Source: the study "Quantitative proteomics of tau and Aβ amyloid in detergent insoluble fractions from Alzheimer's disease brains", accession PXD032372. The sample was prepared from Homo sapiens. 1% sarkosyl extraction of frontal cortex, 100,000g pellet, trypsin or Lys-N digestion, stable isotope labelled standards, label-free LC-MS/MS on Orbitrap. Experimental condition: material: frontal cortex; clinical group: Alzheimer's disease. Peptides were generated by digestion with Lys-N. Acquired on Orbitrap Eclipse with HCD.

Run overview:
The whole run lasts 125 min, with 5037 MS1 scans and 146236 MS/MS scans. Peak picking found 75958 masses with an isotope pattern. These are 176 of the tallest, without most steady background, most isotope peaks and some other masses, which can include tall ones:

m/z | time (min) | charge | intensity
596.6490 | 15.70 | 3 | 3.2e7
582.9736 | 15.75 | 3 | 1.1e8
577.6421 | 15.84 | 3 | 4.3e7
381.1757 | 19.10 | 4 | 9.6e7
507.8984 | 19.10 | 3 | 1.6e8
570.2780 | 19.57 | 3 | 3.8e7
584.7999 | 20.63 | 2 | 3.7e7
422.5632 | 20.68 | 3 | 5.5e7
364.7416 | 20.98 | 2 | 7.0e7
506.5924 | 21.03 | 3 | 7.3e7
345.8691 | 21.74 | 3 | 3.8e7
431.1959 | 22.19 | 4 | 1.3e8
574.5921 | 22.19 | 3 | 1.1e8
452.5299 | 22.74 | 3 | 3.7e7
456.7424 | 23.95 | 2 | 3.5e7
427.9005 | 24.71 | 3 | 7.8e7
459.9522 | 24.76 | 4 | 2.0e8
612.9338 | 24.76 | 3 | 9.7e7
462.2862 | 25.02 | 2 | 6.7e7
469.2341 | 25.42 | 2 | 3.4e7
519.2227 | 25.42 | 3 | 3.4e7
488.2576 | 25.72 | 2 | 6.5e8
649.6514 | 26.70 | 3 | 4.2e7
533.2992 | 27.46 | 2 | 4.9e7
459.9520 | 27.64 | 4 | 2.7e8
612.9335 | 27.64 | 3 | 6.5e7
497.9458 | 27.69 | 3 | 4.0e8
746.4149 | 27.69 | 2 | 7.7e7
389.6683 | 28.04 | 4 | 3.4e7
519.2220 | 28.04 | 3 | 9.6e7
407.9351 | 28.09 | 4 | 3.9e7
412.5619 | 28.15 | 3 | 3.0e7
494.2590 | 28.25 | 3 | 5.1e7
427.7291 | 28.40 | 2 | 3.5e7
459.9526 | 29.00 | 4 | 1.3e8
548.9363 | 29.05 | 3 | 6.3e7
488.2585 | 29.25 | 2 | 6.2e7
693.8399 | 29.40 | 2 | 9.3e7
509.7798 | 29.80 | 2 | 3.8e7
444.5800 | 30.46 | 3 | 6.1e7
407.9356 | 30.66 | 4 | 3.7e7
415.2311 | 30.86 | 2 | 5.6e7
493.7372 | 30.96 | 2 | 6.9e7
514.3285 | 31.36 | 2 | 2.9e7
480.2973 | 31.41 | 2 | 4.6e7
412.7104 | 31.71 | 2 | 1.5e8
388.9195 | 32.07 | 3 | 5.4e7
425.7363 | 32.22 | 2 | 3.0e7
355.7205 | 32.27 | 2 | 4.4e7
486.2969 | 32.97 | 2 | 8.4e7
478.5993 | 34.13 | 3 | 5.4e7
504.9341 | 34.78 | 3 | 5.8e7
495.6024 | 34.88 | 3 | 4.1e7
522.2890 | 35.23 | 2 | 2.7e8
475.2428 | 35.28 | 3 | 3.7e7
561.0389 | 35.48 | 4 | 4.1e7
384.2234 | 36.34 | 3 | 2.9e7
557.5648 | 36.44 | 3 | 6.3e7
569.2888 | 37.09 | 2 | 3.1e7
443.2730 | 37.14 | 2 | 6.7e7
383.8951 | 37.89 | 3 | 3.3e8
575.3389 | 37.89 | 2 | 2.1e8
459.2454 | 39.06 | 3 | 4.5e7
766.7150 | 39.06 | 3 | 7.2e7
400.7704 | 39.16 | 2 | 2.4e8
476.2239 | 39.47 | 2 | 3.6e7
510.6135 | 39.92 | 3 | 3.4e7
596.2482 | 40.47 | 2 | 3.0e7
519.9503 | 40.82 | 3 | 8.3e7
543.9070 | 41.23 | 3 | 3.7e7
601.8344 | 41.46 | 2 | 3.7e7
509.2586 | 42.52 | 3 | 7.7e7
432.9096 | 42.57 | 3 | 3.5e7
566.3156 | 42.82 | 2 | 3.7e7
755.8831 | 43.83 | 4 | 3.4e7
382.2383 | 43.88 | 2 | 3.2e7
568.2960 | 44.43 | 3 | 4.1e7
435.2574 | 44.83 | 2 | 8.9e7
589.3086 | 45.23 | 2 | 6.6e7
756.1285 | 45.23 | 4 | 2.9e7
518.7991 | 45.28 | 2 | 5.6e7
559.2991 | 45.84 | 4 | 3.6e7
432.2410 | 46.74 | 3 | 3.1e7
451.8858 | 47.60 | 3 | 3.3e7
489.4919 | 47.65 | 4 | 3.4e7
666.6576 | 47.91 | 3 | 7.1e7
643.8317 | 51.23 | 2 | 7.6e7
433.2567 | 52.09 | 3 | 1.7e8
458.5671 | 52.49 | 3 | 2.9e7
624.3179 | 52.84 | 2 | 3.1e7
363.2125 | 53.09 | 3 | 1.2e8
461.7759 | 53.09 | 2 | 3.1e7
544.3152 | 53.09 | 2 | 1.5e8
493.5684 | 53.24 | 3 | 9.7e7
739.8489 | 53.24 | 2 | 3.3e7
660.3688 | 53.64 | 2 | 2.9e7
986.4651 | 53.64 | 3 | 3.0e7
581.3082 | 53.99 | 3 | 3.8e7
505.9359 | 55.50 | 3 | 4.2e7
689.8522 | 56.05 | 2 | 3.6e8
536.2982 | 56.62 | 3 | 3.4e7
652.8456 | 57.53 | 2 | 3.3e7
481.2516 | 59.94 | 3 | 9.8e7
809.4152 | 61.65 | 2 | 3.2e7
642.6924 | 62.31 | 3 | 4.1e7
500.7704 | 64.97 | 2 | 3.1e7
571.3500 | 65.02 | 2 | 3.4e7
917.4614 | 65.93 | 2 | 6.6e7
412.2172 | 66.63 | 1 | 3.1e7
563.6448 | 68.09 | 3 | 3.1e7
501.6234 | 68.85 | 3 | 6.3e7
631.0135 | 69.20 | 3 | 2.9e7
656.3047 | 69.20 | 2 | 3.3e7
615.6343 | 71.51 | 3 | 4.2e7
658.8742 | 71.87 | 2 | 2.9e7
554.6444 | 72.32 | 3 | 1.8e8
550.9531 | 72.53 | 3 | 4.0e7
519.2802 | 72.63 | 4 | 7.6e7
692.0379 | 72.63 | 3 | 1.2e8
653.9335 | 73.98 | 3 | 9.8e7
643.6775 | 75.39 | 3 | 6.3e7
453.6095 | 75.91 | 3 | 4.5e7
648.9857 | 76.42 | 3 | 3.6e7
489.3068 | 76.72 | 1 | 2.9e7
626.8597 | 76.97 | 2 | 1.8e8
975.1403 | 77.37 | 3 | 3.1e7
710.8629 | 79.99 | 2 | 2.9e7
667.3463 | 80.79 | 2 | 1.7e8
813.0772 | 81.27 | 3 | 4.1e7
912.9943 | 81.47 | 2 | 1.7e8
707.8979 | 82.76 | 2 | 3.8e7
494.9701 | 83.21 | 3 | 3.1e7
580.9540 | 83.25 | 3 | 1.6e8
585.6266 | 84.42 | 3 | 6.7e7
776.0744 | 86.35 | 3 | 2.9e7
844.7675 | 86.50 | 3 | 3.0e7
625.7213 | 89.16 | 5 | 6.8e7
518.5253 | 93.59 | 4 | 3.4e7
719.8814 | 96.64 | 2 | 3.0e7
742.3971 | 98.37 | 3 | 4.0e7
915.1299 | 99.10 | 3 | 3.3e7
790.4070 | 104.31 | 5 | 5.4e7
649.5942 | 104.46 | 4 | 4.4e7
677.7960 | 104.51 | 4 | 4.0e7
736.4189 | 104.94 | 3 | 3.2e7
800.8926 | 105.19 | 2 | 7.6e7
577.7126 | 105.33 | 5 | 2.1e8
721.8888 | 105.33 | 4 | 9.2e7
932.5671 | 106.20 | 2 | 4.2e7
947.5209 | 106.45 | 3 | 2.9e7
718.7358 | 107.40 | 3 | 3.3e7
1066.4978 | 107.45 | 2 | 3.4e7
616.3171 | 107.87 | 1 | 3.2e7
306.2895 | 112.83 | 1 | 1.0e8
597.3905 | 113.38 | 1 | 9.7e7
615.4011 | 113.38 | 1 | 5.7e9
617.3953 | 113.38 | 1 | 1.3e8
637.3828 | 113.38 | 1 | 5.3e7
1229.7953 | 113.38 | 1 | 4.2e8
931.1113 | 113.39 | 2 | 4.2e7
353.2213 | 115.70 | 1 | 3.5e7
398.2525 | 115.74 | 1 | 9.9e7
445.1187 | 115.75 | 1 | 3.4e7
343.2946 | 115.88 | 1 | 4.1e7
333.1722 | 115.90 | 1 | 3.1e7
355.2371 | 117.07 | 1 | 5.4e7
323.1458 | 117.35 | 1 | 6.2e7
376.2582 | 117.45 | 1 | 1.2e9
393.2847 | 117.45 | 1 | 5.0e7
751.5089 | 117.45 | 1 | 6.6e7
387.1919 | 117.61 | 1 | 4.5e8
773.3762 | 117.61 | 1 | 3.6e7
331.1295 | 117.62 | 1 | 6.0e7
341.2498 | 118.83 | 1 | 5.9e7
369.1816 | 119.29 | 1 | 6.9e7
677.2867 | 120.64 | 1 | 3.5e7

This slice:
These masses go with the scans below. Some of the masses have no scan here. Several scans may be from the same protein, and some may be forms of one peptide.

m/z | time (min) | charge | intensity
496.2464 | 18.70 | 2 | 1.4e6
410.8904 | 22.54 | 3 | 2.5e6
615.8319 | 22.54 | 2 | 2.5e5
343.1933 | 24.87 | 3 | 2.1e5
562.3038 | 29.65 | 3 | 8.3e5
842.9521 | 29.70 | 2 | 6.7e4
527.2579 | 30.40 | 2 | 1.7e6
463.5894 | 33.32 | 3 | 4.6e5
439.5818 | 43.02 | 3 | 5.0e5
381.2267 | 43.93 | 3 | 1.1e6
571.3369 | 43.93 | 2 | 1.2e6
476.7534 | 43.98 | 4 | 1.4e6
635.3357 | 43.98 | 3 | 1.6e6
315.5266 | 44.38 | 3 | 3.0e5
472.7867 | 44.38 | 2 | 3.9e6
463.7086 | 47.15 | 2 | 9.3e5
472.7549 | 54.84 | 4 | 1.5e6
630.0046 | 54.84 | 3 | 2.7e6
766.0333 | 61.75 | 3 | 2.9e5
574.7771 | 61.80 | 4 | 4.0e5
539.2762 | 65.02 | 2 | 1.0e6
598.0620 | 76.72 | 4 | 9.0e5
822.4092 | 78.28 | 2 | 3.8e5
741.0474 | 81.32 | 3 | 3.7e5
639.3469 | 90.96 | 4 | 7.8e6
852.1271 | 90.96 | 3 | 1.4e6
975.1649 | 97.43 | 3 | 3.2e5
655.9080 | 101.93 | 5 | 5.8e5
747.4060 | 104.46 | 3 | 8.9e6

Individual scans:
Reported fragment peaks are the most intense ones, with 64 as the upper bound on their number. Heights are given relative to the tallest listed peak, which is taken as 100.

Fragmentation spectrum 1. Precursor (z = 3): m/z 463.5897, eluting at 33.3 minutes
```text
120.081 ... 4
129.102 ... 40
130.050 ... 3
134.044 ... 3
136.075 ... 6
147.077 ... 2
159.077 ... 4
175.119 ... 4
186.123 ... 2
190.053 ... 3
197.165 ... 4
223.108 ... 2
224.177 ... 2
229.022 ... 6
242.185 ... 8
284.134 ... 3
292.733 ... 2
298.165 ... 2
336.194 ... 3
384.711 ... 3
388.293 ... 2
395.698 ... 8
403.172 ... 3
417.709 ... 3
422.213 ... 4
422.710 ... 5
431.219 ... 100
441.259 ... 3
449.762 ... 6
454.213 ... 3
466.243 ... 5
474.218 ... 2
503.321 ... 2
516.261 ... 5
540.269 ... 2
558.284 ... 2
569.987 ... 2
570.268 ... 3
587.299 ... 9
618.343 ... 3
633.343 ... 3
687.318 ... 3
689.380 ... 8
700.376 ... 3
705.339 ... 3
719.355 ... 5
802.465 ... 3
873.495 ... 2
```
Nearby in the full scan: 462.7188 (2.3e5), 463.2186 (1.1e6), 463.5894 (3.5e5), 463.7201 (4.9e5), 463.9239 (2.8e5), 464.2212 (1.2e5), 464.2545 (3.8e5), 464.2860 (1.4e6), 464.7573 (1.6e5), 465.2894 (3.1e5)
Suggested sequence: KNC(+57.02)LALADDKKL
Estimated confidence: 99%
Protein: Core histone macro-H2A.1 (MACROH2A1, O75367)
Fragment assignments:
242.185,y2-H2O
336.194,y6-H2O^2
388.293,y3
403.172,b3
503.321,y4
516.261,b4
570.268,b5-NH3
587.299,b5
618.343,y5
689.380,y6
700.376,b6
802.465,y7
873.495,y8

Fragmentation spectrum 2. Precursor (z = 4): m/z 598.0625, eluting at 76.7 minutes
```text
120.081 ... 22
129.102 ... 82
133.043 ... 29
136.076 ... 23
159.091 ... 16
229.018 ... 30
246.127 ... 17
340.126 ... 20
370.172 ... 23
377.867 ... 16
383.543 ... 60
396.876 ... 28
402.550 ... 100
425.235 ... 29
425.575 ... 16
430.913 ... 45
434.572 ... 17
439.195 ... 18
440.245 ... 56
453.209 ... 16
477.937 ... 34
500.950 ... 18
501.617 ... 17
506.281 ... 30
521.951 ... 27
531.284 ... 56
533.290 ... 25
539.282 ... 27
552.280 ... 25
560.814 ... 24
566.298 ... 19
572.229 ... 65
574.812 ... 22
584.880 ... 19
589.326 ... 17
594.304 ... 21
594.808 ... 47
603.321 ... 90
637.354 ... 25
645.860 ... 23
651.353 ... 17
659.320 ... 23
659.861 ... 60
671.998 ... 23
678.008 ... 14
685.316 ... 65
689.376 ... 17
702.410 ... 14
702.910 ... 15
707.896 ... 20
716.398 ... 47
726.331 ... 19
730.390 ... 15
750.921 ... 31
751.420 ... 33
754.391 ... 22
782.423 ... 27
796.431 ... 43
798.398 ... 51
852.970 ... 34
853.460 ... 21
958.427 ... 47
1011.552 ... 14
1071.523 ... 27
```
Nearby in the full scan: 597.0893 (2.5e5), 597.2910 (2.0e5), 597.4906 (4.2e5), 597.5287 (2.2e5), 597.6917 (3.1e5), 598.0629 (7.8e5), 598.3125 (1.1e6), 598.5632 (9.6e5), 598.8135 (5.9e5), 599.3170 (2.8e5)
Suggested sequence: KELERGVAGAHGLLC(+57.02)LLSDHVD
Estimated confidence: 90%
Protein: Glyoxylate reductase/hydroxypyruvate reductase (GRHPR, Q9UBQ7)
Fragment assignments:
133.043,C(cam) immonium
340.126,internal SDH
370.172,y3
383.543,b11^3
402.550,b12^3
439.195,internal SDHV
440.245,b13^3
453.209,internal LSDH
477.937,b14^3
506.281,b10^2
531.284,b15^3
566.298,b11-NH3^2
572.229,y5
574.812,b11^2
594.808,b12-NH3^2
603.321,b12^2
651.353,b13-NH3^2
659.861,b13^2
685.316,y6
707.896,b14-NH3^2
716.398,b14^2
754.391,y21^3
796.431,b15^2
798.398,y7
852.970,b16^2
958.427,y8
1011.552,b10
1071.523,y9

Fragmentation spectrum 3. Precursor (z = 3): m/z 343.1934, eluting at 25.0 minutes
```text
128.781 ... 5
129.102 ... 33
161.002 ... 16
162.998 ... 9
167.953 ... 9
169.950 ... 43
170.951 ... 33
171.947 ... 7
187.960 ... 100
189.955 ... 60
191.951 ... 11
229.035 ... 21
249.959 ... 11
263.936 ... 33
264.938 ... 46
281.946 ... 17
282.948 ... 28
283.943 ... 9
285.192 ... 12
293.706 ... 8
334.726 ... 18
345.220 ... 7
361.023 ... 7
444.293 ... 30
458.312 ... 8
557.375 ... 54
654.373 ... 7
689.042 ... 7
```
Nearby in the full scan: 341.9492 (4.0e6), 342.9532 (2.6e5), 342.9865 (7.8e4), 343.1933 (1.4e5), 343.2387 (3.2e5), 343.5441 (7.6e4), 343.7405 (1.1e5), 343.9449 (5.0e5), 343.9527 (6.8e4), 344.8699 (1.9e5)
Suggested sequence: no confident match

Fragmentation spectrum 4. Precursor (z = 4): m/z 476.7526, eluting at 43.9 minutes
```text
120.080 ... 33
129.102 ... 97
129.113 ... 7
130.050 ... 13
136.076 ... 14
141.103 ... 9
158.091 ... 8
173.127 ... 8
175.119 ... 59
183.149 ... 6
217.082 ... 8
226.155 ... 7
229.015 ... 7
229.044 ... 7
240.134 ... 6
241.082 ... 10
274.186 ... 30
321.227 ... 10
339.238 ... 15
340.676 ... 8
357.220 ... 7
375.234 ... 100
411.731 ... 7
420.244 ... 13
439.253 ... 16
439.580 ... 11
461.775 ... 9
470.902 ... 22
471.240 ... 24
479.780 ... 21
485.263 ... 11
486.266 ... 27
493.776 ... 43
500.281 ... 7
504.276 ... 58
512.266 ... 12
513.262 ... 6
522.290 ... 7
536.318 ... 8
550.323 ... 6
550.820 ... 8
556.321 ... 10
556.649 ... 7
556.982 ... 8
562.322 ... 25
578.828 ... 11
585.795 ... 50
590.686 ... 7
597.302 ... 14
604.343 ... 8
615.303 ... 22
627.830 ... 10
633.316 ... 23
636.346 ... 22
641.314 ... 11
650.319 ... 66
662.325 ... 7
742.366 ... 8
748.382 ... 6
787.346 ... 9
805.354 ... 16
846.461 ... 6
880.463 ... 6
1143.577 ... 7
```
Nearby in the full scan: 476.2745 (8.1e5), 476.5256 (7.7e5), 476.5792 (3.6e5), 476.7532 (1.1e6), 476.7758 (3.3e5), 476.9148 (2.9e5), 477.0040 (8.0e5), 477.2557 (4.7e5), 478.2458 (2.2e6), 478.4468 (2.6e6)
Suggested sequence: KPIKPM(+15.99)QFLGDEETVR
Estimated confidence: 99%
Protein: Phosphoglycerate mutase 1 (PGAM1, P18669)
Fragment assignments:
120.080,F immonium
129.113,R immonium
158.091,y1-NH3
175.119,y1
226.155,b2
274.186,y2
321.227,b3-H2O
339.238,b3
357.220,y3-H2O
375.234,y3
411.731,b7-NH3^2
420.244,b7^2
485.263,b8-NH3^2
486.266,y4-H2O
493.776,b8^2
504.276,y4
550.323,b9^2
550.820,b9^2 13C
578.828,b10^2
615.303,y5-H2O
627.830,b11-NH3^2
633.316,y5
636.346,b11^2
787.346,y7-H2O
805.354,y7

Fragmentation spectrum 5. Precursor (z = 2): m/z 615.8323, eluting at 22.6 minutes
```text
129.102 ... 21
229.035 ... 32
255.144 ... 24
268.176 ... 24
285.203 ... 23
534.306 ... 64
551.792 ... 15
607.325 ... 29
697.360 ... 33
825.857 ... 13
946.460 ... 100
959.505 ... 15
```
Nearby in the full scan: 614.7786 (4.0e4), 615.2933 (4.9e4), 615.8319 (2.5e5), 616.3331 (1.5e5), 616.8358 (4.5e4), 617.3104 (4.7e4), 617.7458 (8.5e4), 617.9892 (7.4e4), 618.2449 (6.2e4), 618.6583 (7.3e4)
Suggested sequence: KRPAEDYVPR
Estimated confidence: 90%
Protein: Transcription elongation factor A protein-like 5 (TCEAL5, Q5H9L2) (or a close relative)
Fragment assignments:
255.144,y2-NH3
268.176,b2-NH3
285.203,b2
534.306,y4
551.792,y9^2
607.325,prec-NH3^2
697.360,b6
946.460,y8
959.505,b8

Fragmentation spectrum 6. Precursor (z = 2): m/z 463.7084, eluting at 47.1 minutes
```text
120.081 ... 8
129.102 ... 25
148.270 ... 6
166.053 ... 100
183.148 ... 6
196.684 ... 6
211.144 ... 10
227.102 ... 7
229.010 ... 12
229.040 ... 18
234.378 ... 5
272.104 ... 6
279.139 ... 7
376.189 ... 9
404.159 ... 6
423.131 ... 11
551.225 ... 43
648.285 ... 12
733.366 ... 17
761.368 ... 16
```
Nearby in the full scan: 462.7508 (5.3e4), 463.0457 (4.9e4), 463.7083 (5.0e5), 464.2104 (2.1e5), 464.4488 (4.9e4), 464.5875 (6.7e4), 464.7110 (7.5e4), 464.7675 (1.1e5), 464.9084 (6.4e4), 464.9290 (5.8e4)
Suggested sequence: KC(+57.02)DFPIM(+15.99)
Estimated confidence: 99%
Protein: Lactoylglutathione lyase (GLO1, Q04760)
Fragment assignments:
120.081,F immonium
166.053,y1
183.148,internal PI-CO
211.144,internal PI
272.104,b2-NH3
279.139,y2
376.189,y3
404.159,b3
423.131,internal C(+57.02)DF
551.225,b4
648.285,b5
733.366,a6
761.368,b6

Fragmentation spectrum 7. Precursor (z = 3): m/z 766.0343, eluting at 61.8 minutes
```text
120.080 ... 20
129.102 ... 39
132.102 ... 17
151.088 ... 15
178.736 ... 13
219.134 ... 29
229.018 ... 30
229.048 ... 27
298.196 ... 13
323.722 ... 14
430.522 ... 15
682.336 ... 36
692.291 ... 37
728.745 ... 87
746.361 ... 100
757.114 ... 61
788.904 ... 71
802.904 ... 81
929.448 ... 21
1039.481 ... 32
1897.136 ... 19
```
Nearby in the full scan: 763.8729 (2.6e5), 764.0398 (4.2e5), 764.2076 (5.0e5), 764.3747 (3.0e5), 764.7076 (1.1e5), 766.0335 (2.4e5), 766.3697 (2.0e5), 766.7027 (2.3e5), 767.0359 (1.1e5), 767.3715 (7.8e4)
Suggested sequence: KDRRYADLTEDQLPSC(+57.02)ESL
Estimated confidence: 90%
Protein: Phosphoglycerate mutase 1 (PGAM1, P18669)
Fragment assignments:
132.102,y1
219.134,y2
682.336,b11^2
692.291,y6
746.361,b12^2
802.904,b13^2
1039.481,b17^2

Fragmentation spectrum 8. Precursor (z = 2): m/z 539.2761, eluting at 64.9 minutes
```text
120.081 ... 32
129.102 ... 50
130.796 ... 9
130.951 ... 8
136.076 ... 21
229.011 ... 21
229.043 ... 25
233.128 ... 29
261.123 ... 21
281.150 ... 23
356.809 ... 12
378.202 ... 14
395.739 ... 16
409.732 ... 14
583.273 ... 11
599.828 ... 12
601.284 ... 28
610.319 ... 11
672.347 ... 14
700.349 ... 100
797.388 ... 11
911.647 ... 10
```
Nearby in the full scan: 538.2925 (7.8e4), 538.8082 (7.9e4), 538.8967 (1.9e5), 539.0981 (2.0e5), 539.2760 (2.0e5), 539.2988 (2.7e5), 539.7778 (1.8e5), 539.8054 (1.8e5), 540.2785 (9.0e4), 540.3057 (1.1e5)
Suggested sequence: KDLEDVPYV
Estimated confidence: 90%
Protein: Transcription elongation factor A protein-like 5 (TCEAL5, Q5H9L2)
Fragment assignments:
136.076,Y immonium
233.128,internal PY-CO
261.123,internal PY
281.150,y2
378.202,y3
583.273,b5-H2O
601.284,b5
700.349,b6

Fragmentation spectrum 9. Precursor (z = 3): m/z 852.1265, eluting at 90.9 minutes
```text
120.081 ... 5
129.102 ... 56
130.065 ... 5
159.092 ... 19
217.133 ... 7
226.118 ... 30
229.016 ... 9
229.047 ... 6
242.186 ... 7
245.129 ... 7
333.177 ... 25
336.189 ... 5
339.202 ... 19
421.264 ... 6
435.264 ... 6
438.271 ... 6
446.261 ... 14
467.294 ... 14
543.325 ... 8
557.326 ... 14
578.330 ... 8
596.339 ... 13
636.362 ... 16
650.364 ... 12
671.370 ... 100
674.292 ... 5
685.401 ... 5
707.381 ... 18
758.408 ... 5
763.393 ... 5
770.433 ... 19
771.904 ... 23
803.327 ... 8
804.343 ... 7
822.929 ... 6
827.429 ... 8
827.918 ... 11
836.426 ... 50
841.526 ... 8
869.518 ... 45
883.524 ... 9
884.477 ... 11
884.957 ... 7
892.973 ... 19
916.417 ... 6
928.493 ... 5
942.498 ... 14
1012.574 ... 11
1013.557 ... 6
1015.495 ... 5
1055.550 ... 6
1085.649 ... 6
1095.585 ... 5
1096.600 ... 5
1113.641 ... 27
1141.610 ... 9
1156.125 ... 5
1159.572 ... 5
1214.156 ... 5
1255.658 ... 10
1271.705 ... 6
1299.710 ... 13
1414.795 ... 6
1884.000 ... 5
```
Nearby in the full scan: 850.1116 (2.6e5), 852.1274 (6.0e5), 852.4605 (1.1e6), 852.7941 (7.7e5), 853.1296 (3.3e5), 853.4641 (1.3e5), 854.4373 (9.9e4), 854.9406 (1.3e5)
Suggested sequence: KDTIARALPFWNEEIVPQIKEG
Estimated confidence: 99%
Protein: Phosphoglycerate mutase 1 (PGAM1, P18669) (or a close relative)
Fragment assignments:
120.081,F immonium
159.092,W immonium
217.133,internal PF-CO
226.118,b2-H2O
242.186,internal IK
245.129,internal PF
333.177,y3
336.189,y6^2
339.202,internal PQI
435.264,b8^2
438.271,internal IVPQ
446.261,y4
467.294,internal PQIK
557.326,b10^2
596.339,internal PQIKE
650.364,b11^2
671.370,y6
674.292,internal PFWNE
685.401,b6
707.381,b12^2
763.393,b13-NH3^2
770.433,y7
771.904,b13^2
827.429,b14-H2O^2
827.918,b14-NH3^2
836.426,b14^2
841.526,a8
869.518,b8
883.524,y8
892.973,b15^2
942.498,b16^2
1012.574,y9
1013.557,y17^2
1085.649,a10
1096.600,b10-NH3
1113.641,b10
1141.610,y10
1156.125,y20^2
1255.658,y11
1299.710,b11
1884.000,b16

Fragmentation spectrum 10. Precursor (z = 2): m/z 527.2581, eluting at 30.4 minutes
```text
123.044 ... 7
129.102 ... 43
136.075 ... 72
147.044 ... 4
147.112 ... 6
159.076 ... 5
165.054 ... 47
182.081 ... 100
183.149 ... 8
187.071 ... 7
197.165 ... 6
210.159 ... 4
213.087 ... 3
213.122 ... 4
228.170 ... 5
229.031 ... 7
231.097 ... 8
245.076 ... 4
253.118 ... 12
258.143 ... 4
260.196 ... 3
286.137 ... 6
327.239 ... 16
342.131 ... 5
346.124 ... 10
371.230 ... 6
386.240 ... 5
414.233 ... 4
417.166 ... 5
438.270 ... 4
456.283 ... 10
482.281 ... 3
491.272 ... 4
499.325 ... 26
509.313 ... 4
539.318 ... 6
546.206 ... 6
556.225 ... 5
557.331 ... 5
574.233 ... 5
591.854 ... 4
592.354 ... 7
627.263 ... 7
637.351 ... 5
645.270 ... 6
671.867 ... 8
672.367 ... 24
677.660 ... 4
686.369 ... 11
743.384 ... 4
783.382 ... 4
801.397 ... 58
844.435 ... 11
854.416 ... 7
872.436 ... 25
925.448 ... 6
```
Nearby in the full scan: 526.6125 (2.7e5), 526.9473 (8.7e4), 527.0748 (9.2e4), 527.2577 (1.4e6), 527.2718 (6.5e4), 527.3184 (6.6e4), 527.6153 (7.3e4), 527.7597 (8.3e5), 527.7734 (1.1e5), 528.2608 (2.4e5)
Suggested sequence: KVVETEDAY
Estimated confidence: 99%
Protein: Ras-related protein Rab-35 (RAB35, Q15286)
Fragment assignments:
136.075,Y immonium
159.076,internal DA-CO
182.081,y1
187.071,internal DA
210.159,b2-H2O
213.087,internal ET-H2O
228.170,b2
231.097,internal ET
245.076,internal ED
253.118,y2
327.239,b3
346.124,internal TED
438.270,b4-H2O
456.283,b4
539.318,b5-H2O
557.331,b5
686.369,b6
783.382,b7-H2O
801.397,b7
844.435,a8
872.436,b8

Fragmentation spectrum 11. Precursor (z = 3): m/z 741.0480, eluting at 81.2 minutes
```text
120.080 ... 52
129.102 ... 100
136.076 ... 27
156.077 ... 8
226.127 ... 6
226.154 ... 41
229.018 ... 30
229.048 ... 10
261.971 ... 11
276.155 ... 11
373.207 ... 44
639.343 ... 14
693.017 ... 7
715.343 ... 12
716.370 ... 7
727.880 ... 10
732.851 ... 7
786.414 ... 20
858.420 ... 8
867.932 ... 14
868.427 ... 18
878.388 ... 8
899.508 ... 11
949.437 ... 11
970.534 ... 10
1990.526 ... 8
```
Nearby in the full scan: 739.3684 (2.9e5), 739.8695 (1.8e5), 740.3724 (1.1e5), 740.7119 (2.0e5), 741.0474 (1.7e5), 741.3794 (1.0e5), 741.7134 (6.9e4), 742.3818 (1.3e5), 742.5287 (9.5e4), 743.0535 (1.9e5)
Suggested sequence: KFSLYFLAYEDKNDIPKE as its M+1 isotope
Estimated confidence: 90%
Protein: Lactoylglutathione lyase (GLO1, Q04760)
Fragment assignments:
120.080,F immonium
136.076,Y immonium
226.154,internal PK
276.155,y2
373.207,y3
639.343,b5
786.414,b6
867.932,b14^2
868.427,b14^2 13C
899.508,b7
970.534,b8

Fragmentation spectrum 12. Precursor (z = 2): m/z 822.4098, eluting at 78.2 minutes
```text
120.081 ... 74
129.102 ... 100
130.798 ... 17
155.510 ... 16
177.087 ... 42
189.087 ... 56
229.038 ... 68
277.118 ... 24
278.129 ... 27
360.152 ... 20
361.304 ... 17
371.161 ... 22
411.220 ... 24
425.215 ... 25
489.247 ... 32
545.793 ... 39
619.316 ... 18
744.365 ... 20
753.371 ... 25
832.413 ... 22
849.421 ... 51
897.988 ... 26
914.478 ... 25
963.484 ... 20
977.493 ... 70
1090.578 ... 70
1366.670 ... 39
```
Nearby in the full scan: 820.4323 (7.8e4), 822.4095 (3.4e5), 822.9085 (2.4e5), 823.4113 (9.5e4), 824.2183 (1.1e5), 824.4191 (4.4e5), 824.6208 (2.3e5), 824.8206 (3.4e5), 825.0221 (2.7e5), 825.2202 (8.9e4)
Suggested sequence: KFAGQM(+15.99)GIQLFETSA
Estimated confidence: 90%
Protein: Ras-related protein Rab-35 (RAB35, Q15286)
Fragment assignments:
120.081,F immonium
177.087,y2
189.087,internal TS
277.118,internal FE
278.129,y3
425.215,b8^2
489.247,b9^2
545.793,b10^2
619.316,b11^2
832.413,b8-NH3
849.421,b8
977.493,b9
1090.578,b10
1366.670,b12

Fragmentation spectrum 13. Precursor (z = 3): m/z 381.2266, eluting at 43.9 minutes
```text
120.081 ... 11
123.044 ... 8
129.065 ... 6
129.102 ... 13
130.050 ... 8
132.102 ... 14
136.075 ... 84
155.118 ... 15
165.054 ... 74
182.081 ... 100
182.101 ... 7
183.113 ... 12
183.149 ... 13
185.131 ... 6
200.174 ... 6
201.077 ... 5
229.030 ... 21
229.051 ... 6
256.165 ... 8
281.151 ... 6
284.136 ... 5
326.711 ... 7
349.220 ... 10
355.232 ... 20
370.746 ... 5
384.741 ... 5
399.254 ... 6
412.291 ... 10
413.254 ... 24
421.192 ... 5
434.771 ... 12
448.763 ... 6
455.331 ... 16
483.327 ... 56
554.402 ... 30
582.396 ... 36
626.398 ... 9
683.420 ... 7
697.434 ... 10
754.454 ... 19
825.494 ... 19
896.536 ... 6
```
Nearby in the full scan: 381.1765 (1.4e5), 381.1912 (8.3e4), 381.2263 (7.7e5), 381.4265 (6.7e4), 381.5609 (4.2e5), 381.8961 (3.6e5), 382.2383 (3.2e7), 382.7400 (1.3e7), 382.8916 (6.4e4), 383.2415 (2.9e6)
Suggested sequence: KRILDAAGANL
Estimated confidence: 90%
Protein: Glyoxylate reductase/hydroxypyruvate reductase (GRHPR, Q9UBQ7)
Fragment assignments:
132.102,y1
349.220,b6^2
384.741,b7^2
413.254,b8^2
448.763,b9^2
626.398,b5
697.434,b6
825.494,b8
896.536,b9

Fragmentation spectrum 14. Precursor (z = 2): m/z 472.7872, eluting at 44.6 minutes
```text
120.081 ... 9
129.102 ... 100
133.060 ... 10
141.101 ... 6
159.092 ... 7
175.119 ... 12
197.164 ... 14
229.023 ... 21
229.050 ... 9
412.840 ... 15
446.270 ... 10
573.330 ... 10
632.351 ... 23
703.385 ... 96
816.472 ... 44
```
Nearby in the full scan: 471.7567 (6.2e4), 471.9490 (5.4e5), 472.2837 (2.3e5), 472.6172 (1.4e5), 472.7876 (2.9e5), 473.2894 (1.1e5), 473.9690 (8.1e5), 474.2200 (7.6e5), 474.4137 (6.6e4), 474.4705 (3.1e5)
Suggested sequence: KIAWALSR
Estimated confidence: 99%
Protein: Lactoylglutathione lyase (GLO1, Q04760)
Fragment assignments:
159.092,W immonium
175.119,y1
446.270,y4
632.351,y5
703.385,y6
816.472,y7

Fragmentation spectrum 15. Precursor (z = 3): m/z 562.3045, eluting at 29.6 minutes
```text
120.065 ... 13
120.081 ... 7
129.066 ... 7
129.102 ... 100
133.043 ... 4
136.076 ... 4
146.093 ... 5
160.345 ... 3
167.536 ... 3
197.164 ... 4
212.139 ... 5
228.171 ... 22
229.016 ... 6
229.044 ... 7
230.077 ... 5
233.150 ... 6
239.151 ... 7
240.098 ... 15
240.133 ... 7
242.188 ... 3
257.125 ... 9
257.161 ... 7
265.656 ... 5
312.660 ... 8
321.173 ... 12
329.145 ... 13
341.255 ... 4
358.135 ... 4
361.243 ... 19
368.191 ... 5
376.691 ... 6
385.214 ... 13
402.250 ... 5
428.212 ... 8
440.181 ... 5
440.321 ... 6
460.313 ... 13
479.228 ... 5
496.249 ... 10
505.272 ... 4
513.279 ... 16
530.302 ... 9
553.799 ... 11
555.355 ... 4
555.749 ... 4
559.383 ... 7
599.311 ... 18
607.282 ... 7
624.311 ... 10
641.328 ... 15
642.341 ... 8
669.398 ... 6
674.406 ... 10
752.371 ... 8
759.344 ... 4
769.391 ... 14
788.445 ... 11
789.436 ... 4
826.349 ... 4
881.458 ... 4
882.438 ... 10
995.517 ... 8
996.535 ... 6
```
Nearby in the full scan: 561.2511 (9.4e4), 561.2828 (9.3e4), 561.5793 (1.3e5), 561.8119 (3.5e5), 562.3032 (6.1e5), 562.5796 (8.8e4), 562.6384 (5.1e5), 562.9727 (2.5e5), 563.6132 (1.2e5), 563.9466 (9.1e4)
Suggested sequence: KQQQQQQNDVVKLT
Estimated confidence: 99%
Protein: Ras-related protein Rab-35 (RAB35, Q15286)
Fragment assignments:
120.065,y1
120.081,b2-H2O^2
233.150,y2
239.151,b2-H2O
240.133,b2-NH3
257.161,b2
312.660,b5-NH3^2
321.173,b5^2
329.145,internal NDV
341.255,internal VKL
358.135,internal QND
361.243,y3
368.191,b3-NH3
376.691,b6-NH3^2
385.214,b3
428.212,internal NDVV
440.321,internal VVKL
460.313,y4
496.249,b4-NH3
513.279,b4
559.383,y5
624.311,b5-NH3
641.328,b5
642.341,y11-NH3^2
674.406,y6
752.371,b6-NH3
769.391,b6
788.445,y7

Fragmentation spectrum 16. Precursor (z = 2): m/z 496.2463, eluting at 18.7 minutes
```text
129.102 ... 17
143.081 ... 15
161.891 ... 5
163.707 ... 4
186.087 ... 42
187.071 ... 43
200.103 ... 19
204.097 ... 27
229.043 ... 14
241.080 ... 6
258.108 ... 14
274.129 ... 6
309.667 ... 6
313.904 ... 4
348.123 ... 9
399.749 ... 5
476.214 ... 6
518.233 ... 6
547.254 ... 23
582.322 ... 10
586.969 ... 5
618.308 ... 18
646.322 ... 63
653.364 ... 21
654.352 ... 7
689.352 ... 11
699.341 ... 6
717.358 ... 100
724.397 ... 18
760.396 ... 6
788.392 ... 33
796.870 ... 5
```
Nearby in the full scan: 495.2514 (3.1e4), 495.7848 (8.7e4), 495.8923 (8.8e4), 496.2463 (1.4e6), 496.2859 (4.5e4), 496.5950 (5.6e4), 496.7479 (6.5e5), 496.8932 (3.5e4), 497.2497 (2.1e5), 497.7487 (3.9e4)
Suggested sequence: KAM(+15.99)EAVAAQG
Estimated confidence: 99%
Protein: Phosphoglycerate mutase 1 (PGAM1, P18669) (or a close relative)
Fragment assignments:
143.081,internal AA
186.087,y2-H2O
187.071,y2-NH3
200.103,internal AQ
204.097,y2
258.108,y3-NH3
274.129,b5^2
348.123,internal AM(+15.99)E
476.214,b4
547.254,b5
582.322,b6-CH4SO
646.322,b6
653.364,b7-CH4SO
699.341,b7-H2O
717.358,b7
724.397,b8-CH4SO
760.396,a8
788.392,b8

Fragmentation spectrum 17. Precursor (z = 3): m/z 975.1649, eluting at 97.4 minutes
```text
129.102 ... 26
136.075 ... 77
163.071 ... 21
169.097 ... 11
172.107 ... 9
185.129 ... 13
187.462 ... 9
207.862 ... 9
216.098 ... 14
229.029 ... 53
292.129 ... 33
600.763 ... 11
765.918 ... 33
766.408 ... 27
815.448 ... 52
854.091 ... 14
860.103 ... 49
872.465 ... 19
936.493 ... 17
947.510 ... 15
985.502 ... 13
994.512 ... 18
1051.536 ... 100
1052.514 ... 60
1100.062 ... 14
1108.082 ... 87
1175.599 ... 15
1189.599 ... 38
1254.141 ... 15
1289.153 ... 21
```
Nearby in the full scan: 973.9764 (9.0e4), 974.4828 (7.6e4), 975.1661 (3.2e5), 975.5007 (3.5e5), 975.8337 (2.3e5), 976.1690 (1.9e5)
Suggested sequence: KETAVFINISRGDVVNQDDLYQALASG
Estimated confidence: 90%
Protein: Glyoxylate reductase/hydroxypyruvate reductase (GRHPR, Q9UBQ7)
Fragment assignments:
136.075,Y immonium
163.071,y2
185.129,internal AL
216.098,y3-H2O
292.129,internal YQ
765.918,b14^2
815.448,b15^2
872.465,b16^2
936.493,b17^2
985.502,b18-NH3^2
1051.536,b19^2
1108.082,b20^2
1189.599,b21^2
1289.153,b23^2

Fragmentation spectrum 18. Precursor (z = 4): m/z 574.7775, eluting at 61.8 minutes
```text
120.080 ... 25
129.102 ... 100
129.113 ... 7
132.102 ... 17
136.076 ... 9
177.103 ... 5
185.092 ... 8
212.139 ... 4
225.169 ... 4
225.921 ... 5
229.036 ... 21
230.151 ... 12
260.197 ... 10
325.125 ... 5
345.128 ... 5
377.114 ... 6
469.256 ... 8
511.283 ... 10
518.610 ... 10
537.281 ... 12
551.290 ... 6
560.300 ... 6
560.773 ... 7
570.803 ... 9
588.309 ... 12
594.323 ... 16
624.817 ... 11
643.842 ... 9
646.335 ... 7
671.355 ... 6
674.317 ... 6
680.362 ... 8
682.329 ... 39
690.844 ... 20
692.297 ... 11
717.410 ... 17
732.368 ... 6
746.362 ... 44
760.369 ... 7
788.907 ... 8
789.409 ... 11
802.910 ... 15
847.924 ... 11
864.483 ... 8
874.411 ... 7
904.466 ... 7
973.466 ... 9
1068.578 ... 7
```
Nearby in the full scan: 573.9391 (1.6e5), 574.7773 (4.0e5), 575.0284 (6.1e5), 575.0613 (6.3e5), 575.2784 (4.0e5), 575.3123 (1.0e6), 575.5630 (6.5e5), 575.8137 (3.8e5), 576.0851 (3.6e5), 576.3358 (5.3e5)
The same neutral mass as scan 7, at another charge and at about the same time. Recurring here: scan 7's b11^2, b12^2, b13^2, y1 and y6.
Suggested sequence: KDRRYADLTEDQLPSC(+57.02)ESL
Estimated confidence: 90%
Protein: Phosphoglycerate mutase 1 (PGAM1, P18669)
Fragment assignments:
129.113,R immonium
132.102,y1
136.076,Y immonium
377.114,internal SC(+57.02)E
551.290,b9-H2O^2
560.300,b9^2
624.817,b10^2
682.329,b11^2
692.297,y6
746.362,b12^2
802.910,b13^2

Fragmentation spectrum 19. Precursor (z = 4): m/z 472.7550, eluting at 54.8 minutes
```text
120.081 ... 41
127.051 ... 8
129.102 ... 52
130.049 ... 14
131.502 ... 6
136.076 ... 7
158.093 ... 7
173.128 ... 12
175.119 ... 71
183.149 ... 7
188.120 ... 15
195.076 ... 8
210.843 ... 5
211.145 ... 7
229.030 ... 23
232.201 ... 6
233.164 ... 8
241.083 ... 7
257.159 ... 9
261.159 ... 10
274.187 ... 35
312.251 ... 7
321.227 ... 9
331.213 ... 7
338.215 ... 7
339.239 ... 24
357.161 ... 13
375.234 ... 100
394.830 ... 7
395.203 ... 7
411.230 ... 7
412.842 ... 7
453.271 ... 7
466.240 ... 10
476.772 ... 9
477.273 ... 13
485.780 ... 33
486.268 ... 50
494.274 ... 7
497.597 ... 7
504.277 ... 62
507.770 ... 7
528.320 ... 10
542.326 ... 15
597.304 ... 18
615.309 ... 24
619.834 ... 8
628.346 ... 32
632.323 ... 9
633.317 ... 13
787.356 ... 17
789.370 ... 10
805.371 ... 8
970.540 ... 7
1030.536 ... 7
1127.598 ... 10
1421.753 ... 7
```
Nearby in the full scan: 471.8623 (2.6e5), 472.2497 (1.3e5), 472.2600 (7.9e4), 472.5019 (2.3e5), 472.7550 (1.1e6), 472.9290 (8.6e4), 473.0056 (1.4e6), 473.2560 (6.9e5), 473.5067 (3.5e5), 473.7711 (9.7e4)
Compared with scan 4, this peptide measures about 15.99 Da lighter. Shared peaks include that scan's b3, y1, y2, y3, y4, y5 and y7. Shifted by that mass, divided by the ion's charge: that scan's b8^2 to 485.780, b9^2 to 542.326, b11^2 to 628.346.
Suggested sequence: KPIKPMQFLGDEETVR
Estimated confidence: 99%
Protein: Phosphoglycerate mutase 1 (PGAM1, P18669)
Fragment assignments:
120.081,F immonium
158.093,y1-NH3
175.119,y1
183.149,internal PI-CO
188.120,y3^2
211.145,internal PI
233.164,internal FL-CO
257.159,y2-NH3
261.159,internal FL
274.187,y2
321.227,b3-H2O
339.239,b3
357.161,internal PMQ
375.234,y3
476.772,b8-H2O^2
477.273,b8-NH3^2
485.780,b8^2
486.268,y4-H2O
504.277,y4
542.326,b9^2
615.309,y5-H2O
619.834,b11-NH3^2
628.346,b11^2
633.317,y5
787.356,y7-H2O
805.371,y7
970.540,b8

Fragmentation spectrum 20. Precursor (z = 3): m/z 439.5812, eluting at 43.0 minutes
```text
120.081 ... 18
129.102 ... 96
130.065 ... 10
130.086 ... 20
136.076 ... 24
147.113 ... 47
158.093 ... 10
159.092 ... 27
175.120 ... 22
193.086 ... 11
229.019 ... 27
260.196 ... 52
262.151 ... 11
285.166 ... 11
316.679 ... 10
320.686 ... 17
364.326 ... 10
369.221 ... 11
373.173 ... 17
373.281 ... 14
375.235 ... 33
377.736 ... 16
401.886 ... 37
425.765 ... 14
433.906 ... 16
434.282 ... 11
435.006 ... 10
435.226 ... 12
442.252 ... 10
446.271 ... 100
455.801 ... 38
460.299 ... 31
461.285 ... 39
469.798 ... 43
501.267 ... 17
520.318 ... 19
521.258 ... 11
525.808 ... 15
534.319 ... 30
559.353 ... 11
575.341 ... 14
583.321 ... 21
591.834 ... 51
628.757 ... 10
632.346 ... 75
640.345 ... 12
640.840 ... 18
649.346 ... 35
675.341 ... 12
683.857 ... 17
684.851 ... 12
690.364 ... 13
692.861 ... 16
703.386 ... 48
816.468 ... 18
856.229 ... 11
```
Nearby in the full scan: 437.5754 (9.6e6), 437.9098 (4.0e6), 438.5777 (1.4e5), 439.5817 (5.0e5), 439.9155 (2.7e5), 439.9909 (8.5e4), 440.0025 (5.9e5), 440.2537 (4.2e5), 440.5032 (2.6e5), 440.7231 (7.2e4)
Compared with scan 14, the neutral mass is about 372.16 Da heavier. The peaks in common include that scan's y1, y4, y5, y6 and y7.
Suggested sequence: KDEKIAWALSR
Estimated confidence: 99%
Protein: Lactoylglutathione lyase (GLO1, Q04760)
Fragment assignments:
158.093,y1-NH3
159.092,W immonium
175.120,y1
262.151,y2
316.679,y5^2
373.173,b3
375.235,y3
433.906,prec-NH3^3
446.271,y4
501.267,b4
632.346,y5
703.386,y6
816.468,y7

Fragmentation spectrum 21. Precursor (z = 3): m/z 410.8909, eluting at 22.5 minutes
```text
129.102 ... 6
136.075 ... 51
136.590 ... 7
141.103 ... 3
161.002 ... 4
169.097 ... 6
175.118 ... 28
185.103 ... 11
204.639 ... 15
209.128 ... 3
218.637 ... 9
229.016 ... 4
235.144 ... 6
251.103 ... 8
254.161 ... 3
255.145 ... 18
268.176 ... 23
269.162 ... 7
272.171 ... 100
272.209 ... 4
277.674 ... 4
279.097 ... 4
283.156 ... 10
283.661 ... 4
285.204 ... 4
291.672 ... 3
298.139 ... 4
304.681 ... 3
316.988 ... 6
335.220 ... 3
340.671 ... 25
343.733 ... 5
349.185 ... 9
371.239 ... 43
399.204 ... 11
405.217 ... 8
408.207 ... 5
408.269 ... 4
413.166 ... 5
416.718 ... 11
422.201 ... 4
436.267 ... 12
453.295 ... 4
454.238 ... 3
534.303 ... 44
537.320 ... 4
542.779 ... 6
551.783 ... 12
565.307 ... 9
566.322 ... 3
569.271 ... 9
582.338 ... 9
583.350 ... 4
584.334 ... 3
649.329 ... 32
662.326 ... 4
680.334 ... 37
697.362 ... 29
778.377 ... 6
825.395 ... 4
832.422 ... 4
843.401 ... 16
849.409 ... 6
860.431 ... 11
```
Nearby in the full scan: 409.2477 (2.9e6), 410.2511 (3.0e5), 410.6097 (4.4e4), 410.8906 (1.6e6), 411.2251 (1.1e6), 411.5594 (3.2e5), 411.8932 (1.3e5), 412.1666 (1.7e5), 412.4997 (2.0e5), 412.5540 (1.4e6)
Same neutral mass as scan 5, in a different charge state and at about the same time. Shared peaks include that scan's b2, b6, y4 and y9^2.
Suggested sequence: KRPAEDYVPR
Estimated confidence: 99%
Protein: Transcription elongation factor A protein-like 5 (TCEAL5, Q5H9L2) (or a close relative)
Fragment assignments:
136.075,Y immonium
136.590,y2^2
141.103,internal PA-CO
169.097,internal PA
175.118,y1
218.637,b4-NH3^2
251.103,internal DY-CO
254.161,y2-H2O
255.145,y2-NH3
268.176,b2-NH3
272.171,y2
279.097,internal DY
283.156,b5-NH3^2
285.204,b2
291.672,b5^2
298.139,internal PAE
340.671,b6-NH3^2
349.185,b6^2
371.239,y3
405.217,prec-NH3^3
413.166,internal PAED
422.201,b7-NH3^2
436.267,b4-NH3
453.295,b4
454.238,internal RPAE
534.303,y4
542.779,y9-H2O^2
551.783,y9^2
565.307,b5-NH3
582.338,b5
649.329,y5
680.334,b6-NH3
697.362,b6
778.377,y6
843.401,b7-NH3
849.409,y7
860.431,b7

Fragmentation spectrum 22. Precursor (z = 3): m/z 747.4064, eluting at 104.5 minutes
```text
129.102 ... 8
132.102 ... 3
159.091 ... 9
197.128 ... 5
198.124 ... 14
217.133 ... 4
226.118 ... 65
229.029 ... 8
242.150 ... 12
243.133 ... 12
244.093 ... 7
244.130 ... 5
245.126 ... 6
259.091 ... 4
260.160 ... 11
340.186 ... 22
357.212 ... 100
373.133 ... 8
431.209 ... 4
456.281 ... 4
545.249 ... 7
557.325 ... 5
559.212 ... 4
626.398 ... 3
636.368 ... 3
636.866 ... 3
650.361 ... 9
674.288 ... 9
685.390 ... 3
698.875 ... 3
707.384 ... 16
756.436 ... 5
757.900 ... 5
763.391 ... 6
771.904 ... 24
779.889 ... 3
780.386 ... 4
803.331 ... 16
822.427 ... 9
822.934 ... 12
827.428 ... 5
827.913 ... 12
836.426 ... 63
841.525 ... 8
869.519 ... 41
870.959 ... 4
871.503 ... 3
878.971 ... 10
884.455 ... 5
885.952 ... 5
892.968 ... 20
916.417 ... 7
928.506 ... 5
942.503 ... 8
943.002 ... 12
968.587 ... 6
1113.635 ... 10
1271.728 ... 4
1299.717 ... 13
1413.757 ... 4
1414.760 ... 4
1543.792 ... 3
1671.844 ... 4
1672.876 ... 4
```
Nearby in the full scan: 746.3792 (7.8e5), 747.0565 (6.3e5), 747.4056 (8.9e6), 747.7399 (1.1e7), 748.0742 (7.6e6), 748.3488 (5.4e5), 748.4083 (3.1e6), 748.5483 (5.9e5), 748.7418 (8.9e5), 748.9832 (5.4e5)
Relative to scan 9, the neutral mass is about 314.16 Da lighter. The peaks in common include scan 9's b10^2, b11, b11^2, b12^2, b13^2, b14^2, b15^2 and b16^2. Moved by the same mass: that scan's y4 to 132.102 (y1 here), y6 to 357.212 (y3 here), y7 to 456.281 (y4 here).
Suggested sequence: KDTIARALPFWNEEIVPQI
Estimated confidence: 99%
Protein: Phosphoglycerate mutase 1 (PGAM1, P18669) (or a close relative)
Fragment assignments:
132.102,y1
159.091,W immonium
197.128,internal VP
217.133,internal PF-CO
226.118,b2-H2O
242.150,y2-H2O
243.133,y2-NH3
244.093,internal NE
244.130,b2
245.126,internal PF
259.091,internal EE
260.160,y2
340.186,y3-NH3
357.212,y3
373.133,internal NEE
431.209,internal PFW
456.281,y4
545.249,internal PFWN
557.325,b10^2
559.212,internal WNEE
650.361,b11^2
674.288,internal PFWNE
698.875,b12-NH3^2
707.384,b12^2
756.436,b7
763.391,b13-NH3^2
771.904,b13^2
803.331,internal PFWNEE
827.428,b14-H2O^2
827.913,b14-NH3^2
836.426,b14^2
841.525,a8
869.519,b8
884.455,b15-NH3^2
892.968,b15^2
942.503,b16^2
943.002,b16^2 13C
1113.635,b10
1271.728,a11
1299.717,b11
1413.757,b12
1414.760,b12 13C
1671.844,b14

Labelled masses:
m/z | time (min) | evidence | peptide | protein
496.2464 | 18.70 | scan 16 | KAM(+15.99)EAVAAQG | PGAM1 (or a close relative)
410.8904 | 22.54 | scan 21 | KRPAEDYVPR | TCEAL5 (or a close relative)
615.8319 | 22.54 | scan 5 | KRPAEDYVPR | TCEAL5 (or a close relative)
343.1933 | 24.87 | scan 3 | unknown | -
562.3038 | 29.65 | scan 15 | KQQQQQQNDVVKLT | RAB35
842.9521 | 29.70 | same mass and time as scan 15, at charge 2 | KQQQQQQNDVVKLT | RAB35
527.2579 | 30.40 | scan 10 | KVVETEDAY | RAB35
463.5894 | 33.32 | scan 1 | KNC(+57.02)LALADDKKL | MACROH2A1
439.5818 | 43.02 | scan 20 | KDEKIAWALSR | GLO1
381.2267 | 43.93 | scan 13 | KRILDAAGANL | GRHPR
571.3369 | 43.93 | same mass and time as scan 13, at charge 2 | KRILDAAGANL | GRHPR
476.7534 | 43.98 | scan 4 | KPIKPM(+15.99)QFLGDEETVR | PGAM1
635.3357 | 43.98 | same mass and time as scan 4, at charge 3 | KPIKPM(+15.99)QFLGDEETVR | PGAM1
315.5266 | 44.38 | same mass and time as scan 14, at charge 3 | KIAWALSR | GLO1
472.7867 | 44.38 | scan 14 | KIAWALSR | GLO1
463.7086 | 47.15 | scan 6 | KC(+57.02)DFPIM(+15.99) | GLO1
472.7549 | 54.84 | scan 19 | KPIKPMQFLGDEETVR | PGAM1
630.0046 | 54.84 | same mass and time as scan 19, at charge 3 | KPIKPMQFLGDEETVR | PGAM1
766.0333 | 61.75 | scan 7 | KDRRYADLTEDQLPSC(+57.02)ESL | PGAM1
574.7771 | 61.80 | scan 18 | KDRRYADLTEDQLPSC(+57.02)ESL | PGAM1
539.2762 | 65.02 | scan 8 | KDLEDVPYV | TCEAL5
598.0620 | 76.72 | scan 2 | KELERGVAGAHGLLC(+57.02)LLSDHVD | GRHPR
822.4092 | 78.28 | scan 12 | KFAGQM(+15.99)GIQLFETSA | RAB35
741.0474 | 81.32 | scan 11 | KFSLYFLAYEDKNDIPKE as its M+1 isotope | GLO1
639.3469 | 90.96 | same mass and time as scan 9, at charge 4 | KDTIARALPFWNEEIVPQIKEG | PGAM1 (or a close relative)
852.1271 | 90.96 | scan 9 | KDTIARALPFWNEEIVPQIKEG | PGAM1 (or a close relative)
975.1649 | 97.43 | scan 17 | KETAVFINISRGDVVNQDDLYQALASG | GRHPR
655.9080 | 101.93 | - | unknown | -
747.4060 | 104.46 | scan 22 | KDTIARALPFWNEEIVPQI | PGAM1 (or a close relative)

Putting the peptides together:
- Scans 2, 13 and 17: 3 peptides of Glyoxylate reductase/hydroxypyruvate reductase (GRHPR, Q9UBQ7). These scans cover residues 43-75 and 235-261 of its 328 residues.
- Scans 4, 7, 9, 16, 18, 19 and 22: 5 peptides of Phosphoglycerate mutase 1 (PGAM1, P18669). These scans cover residues 138-178 and 225-250 of its 254 residues. 3 of the peptides could also come from a close relative.
- Scans 5, 8 and 21: 2 peptides of Transcription elongation factor A protein-like 5 (TCEAL5, Q5H9L2). These scans cover residues 105-114 and 198-206 of its 206 residues. 1 of the peptides could also come from a close relative.
- Scans 6, 11, 14 and 20: 4 peptides of Lactoylglutathione lyase (GLO1, Q04760). These scans cover residues 60-95 of its 184 residues.
- Scans 10, 12 and 15: 3 peptides of Ras-related protein Rab-35 (RAB35, Q15286). These scans cover residues 128-151 and 178-191 of its 201 residues.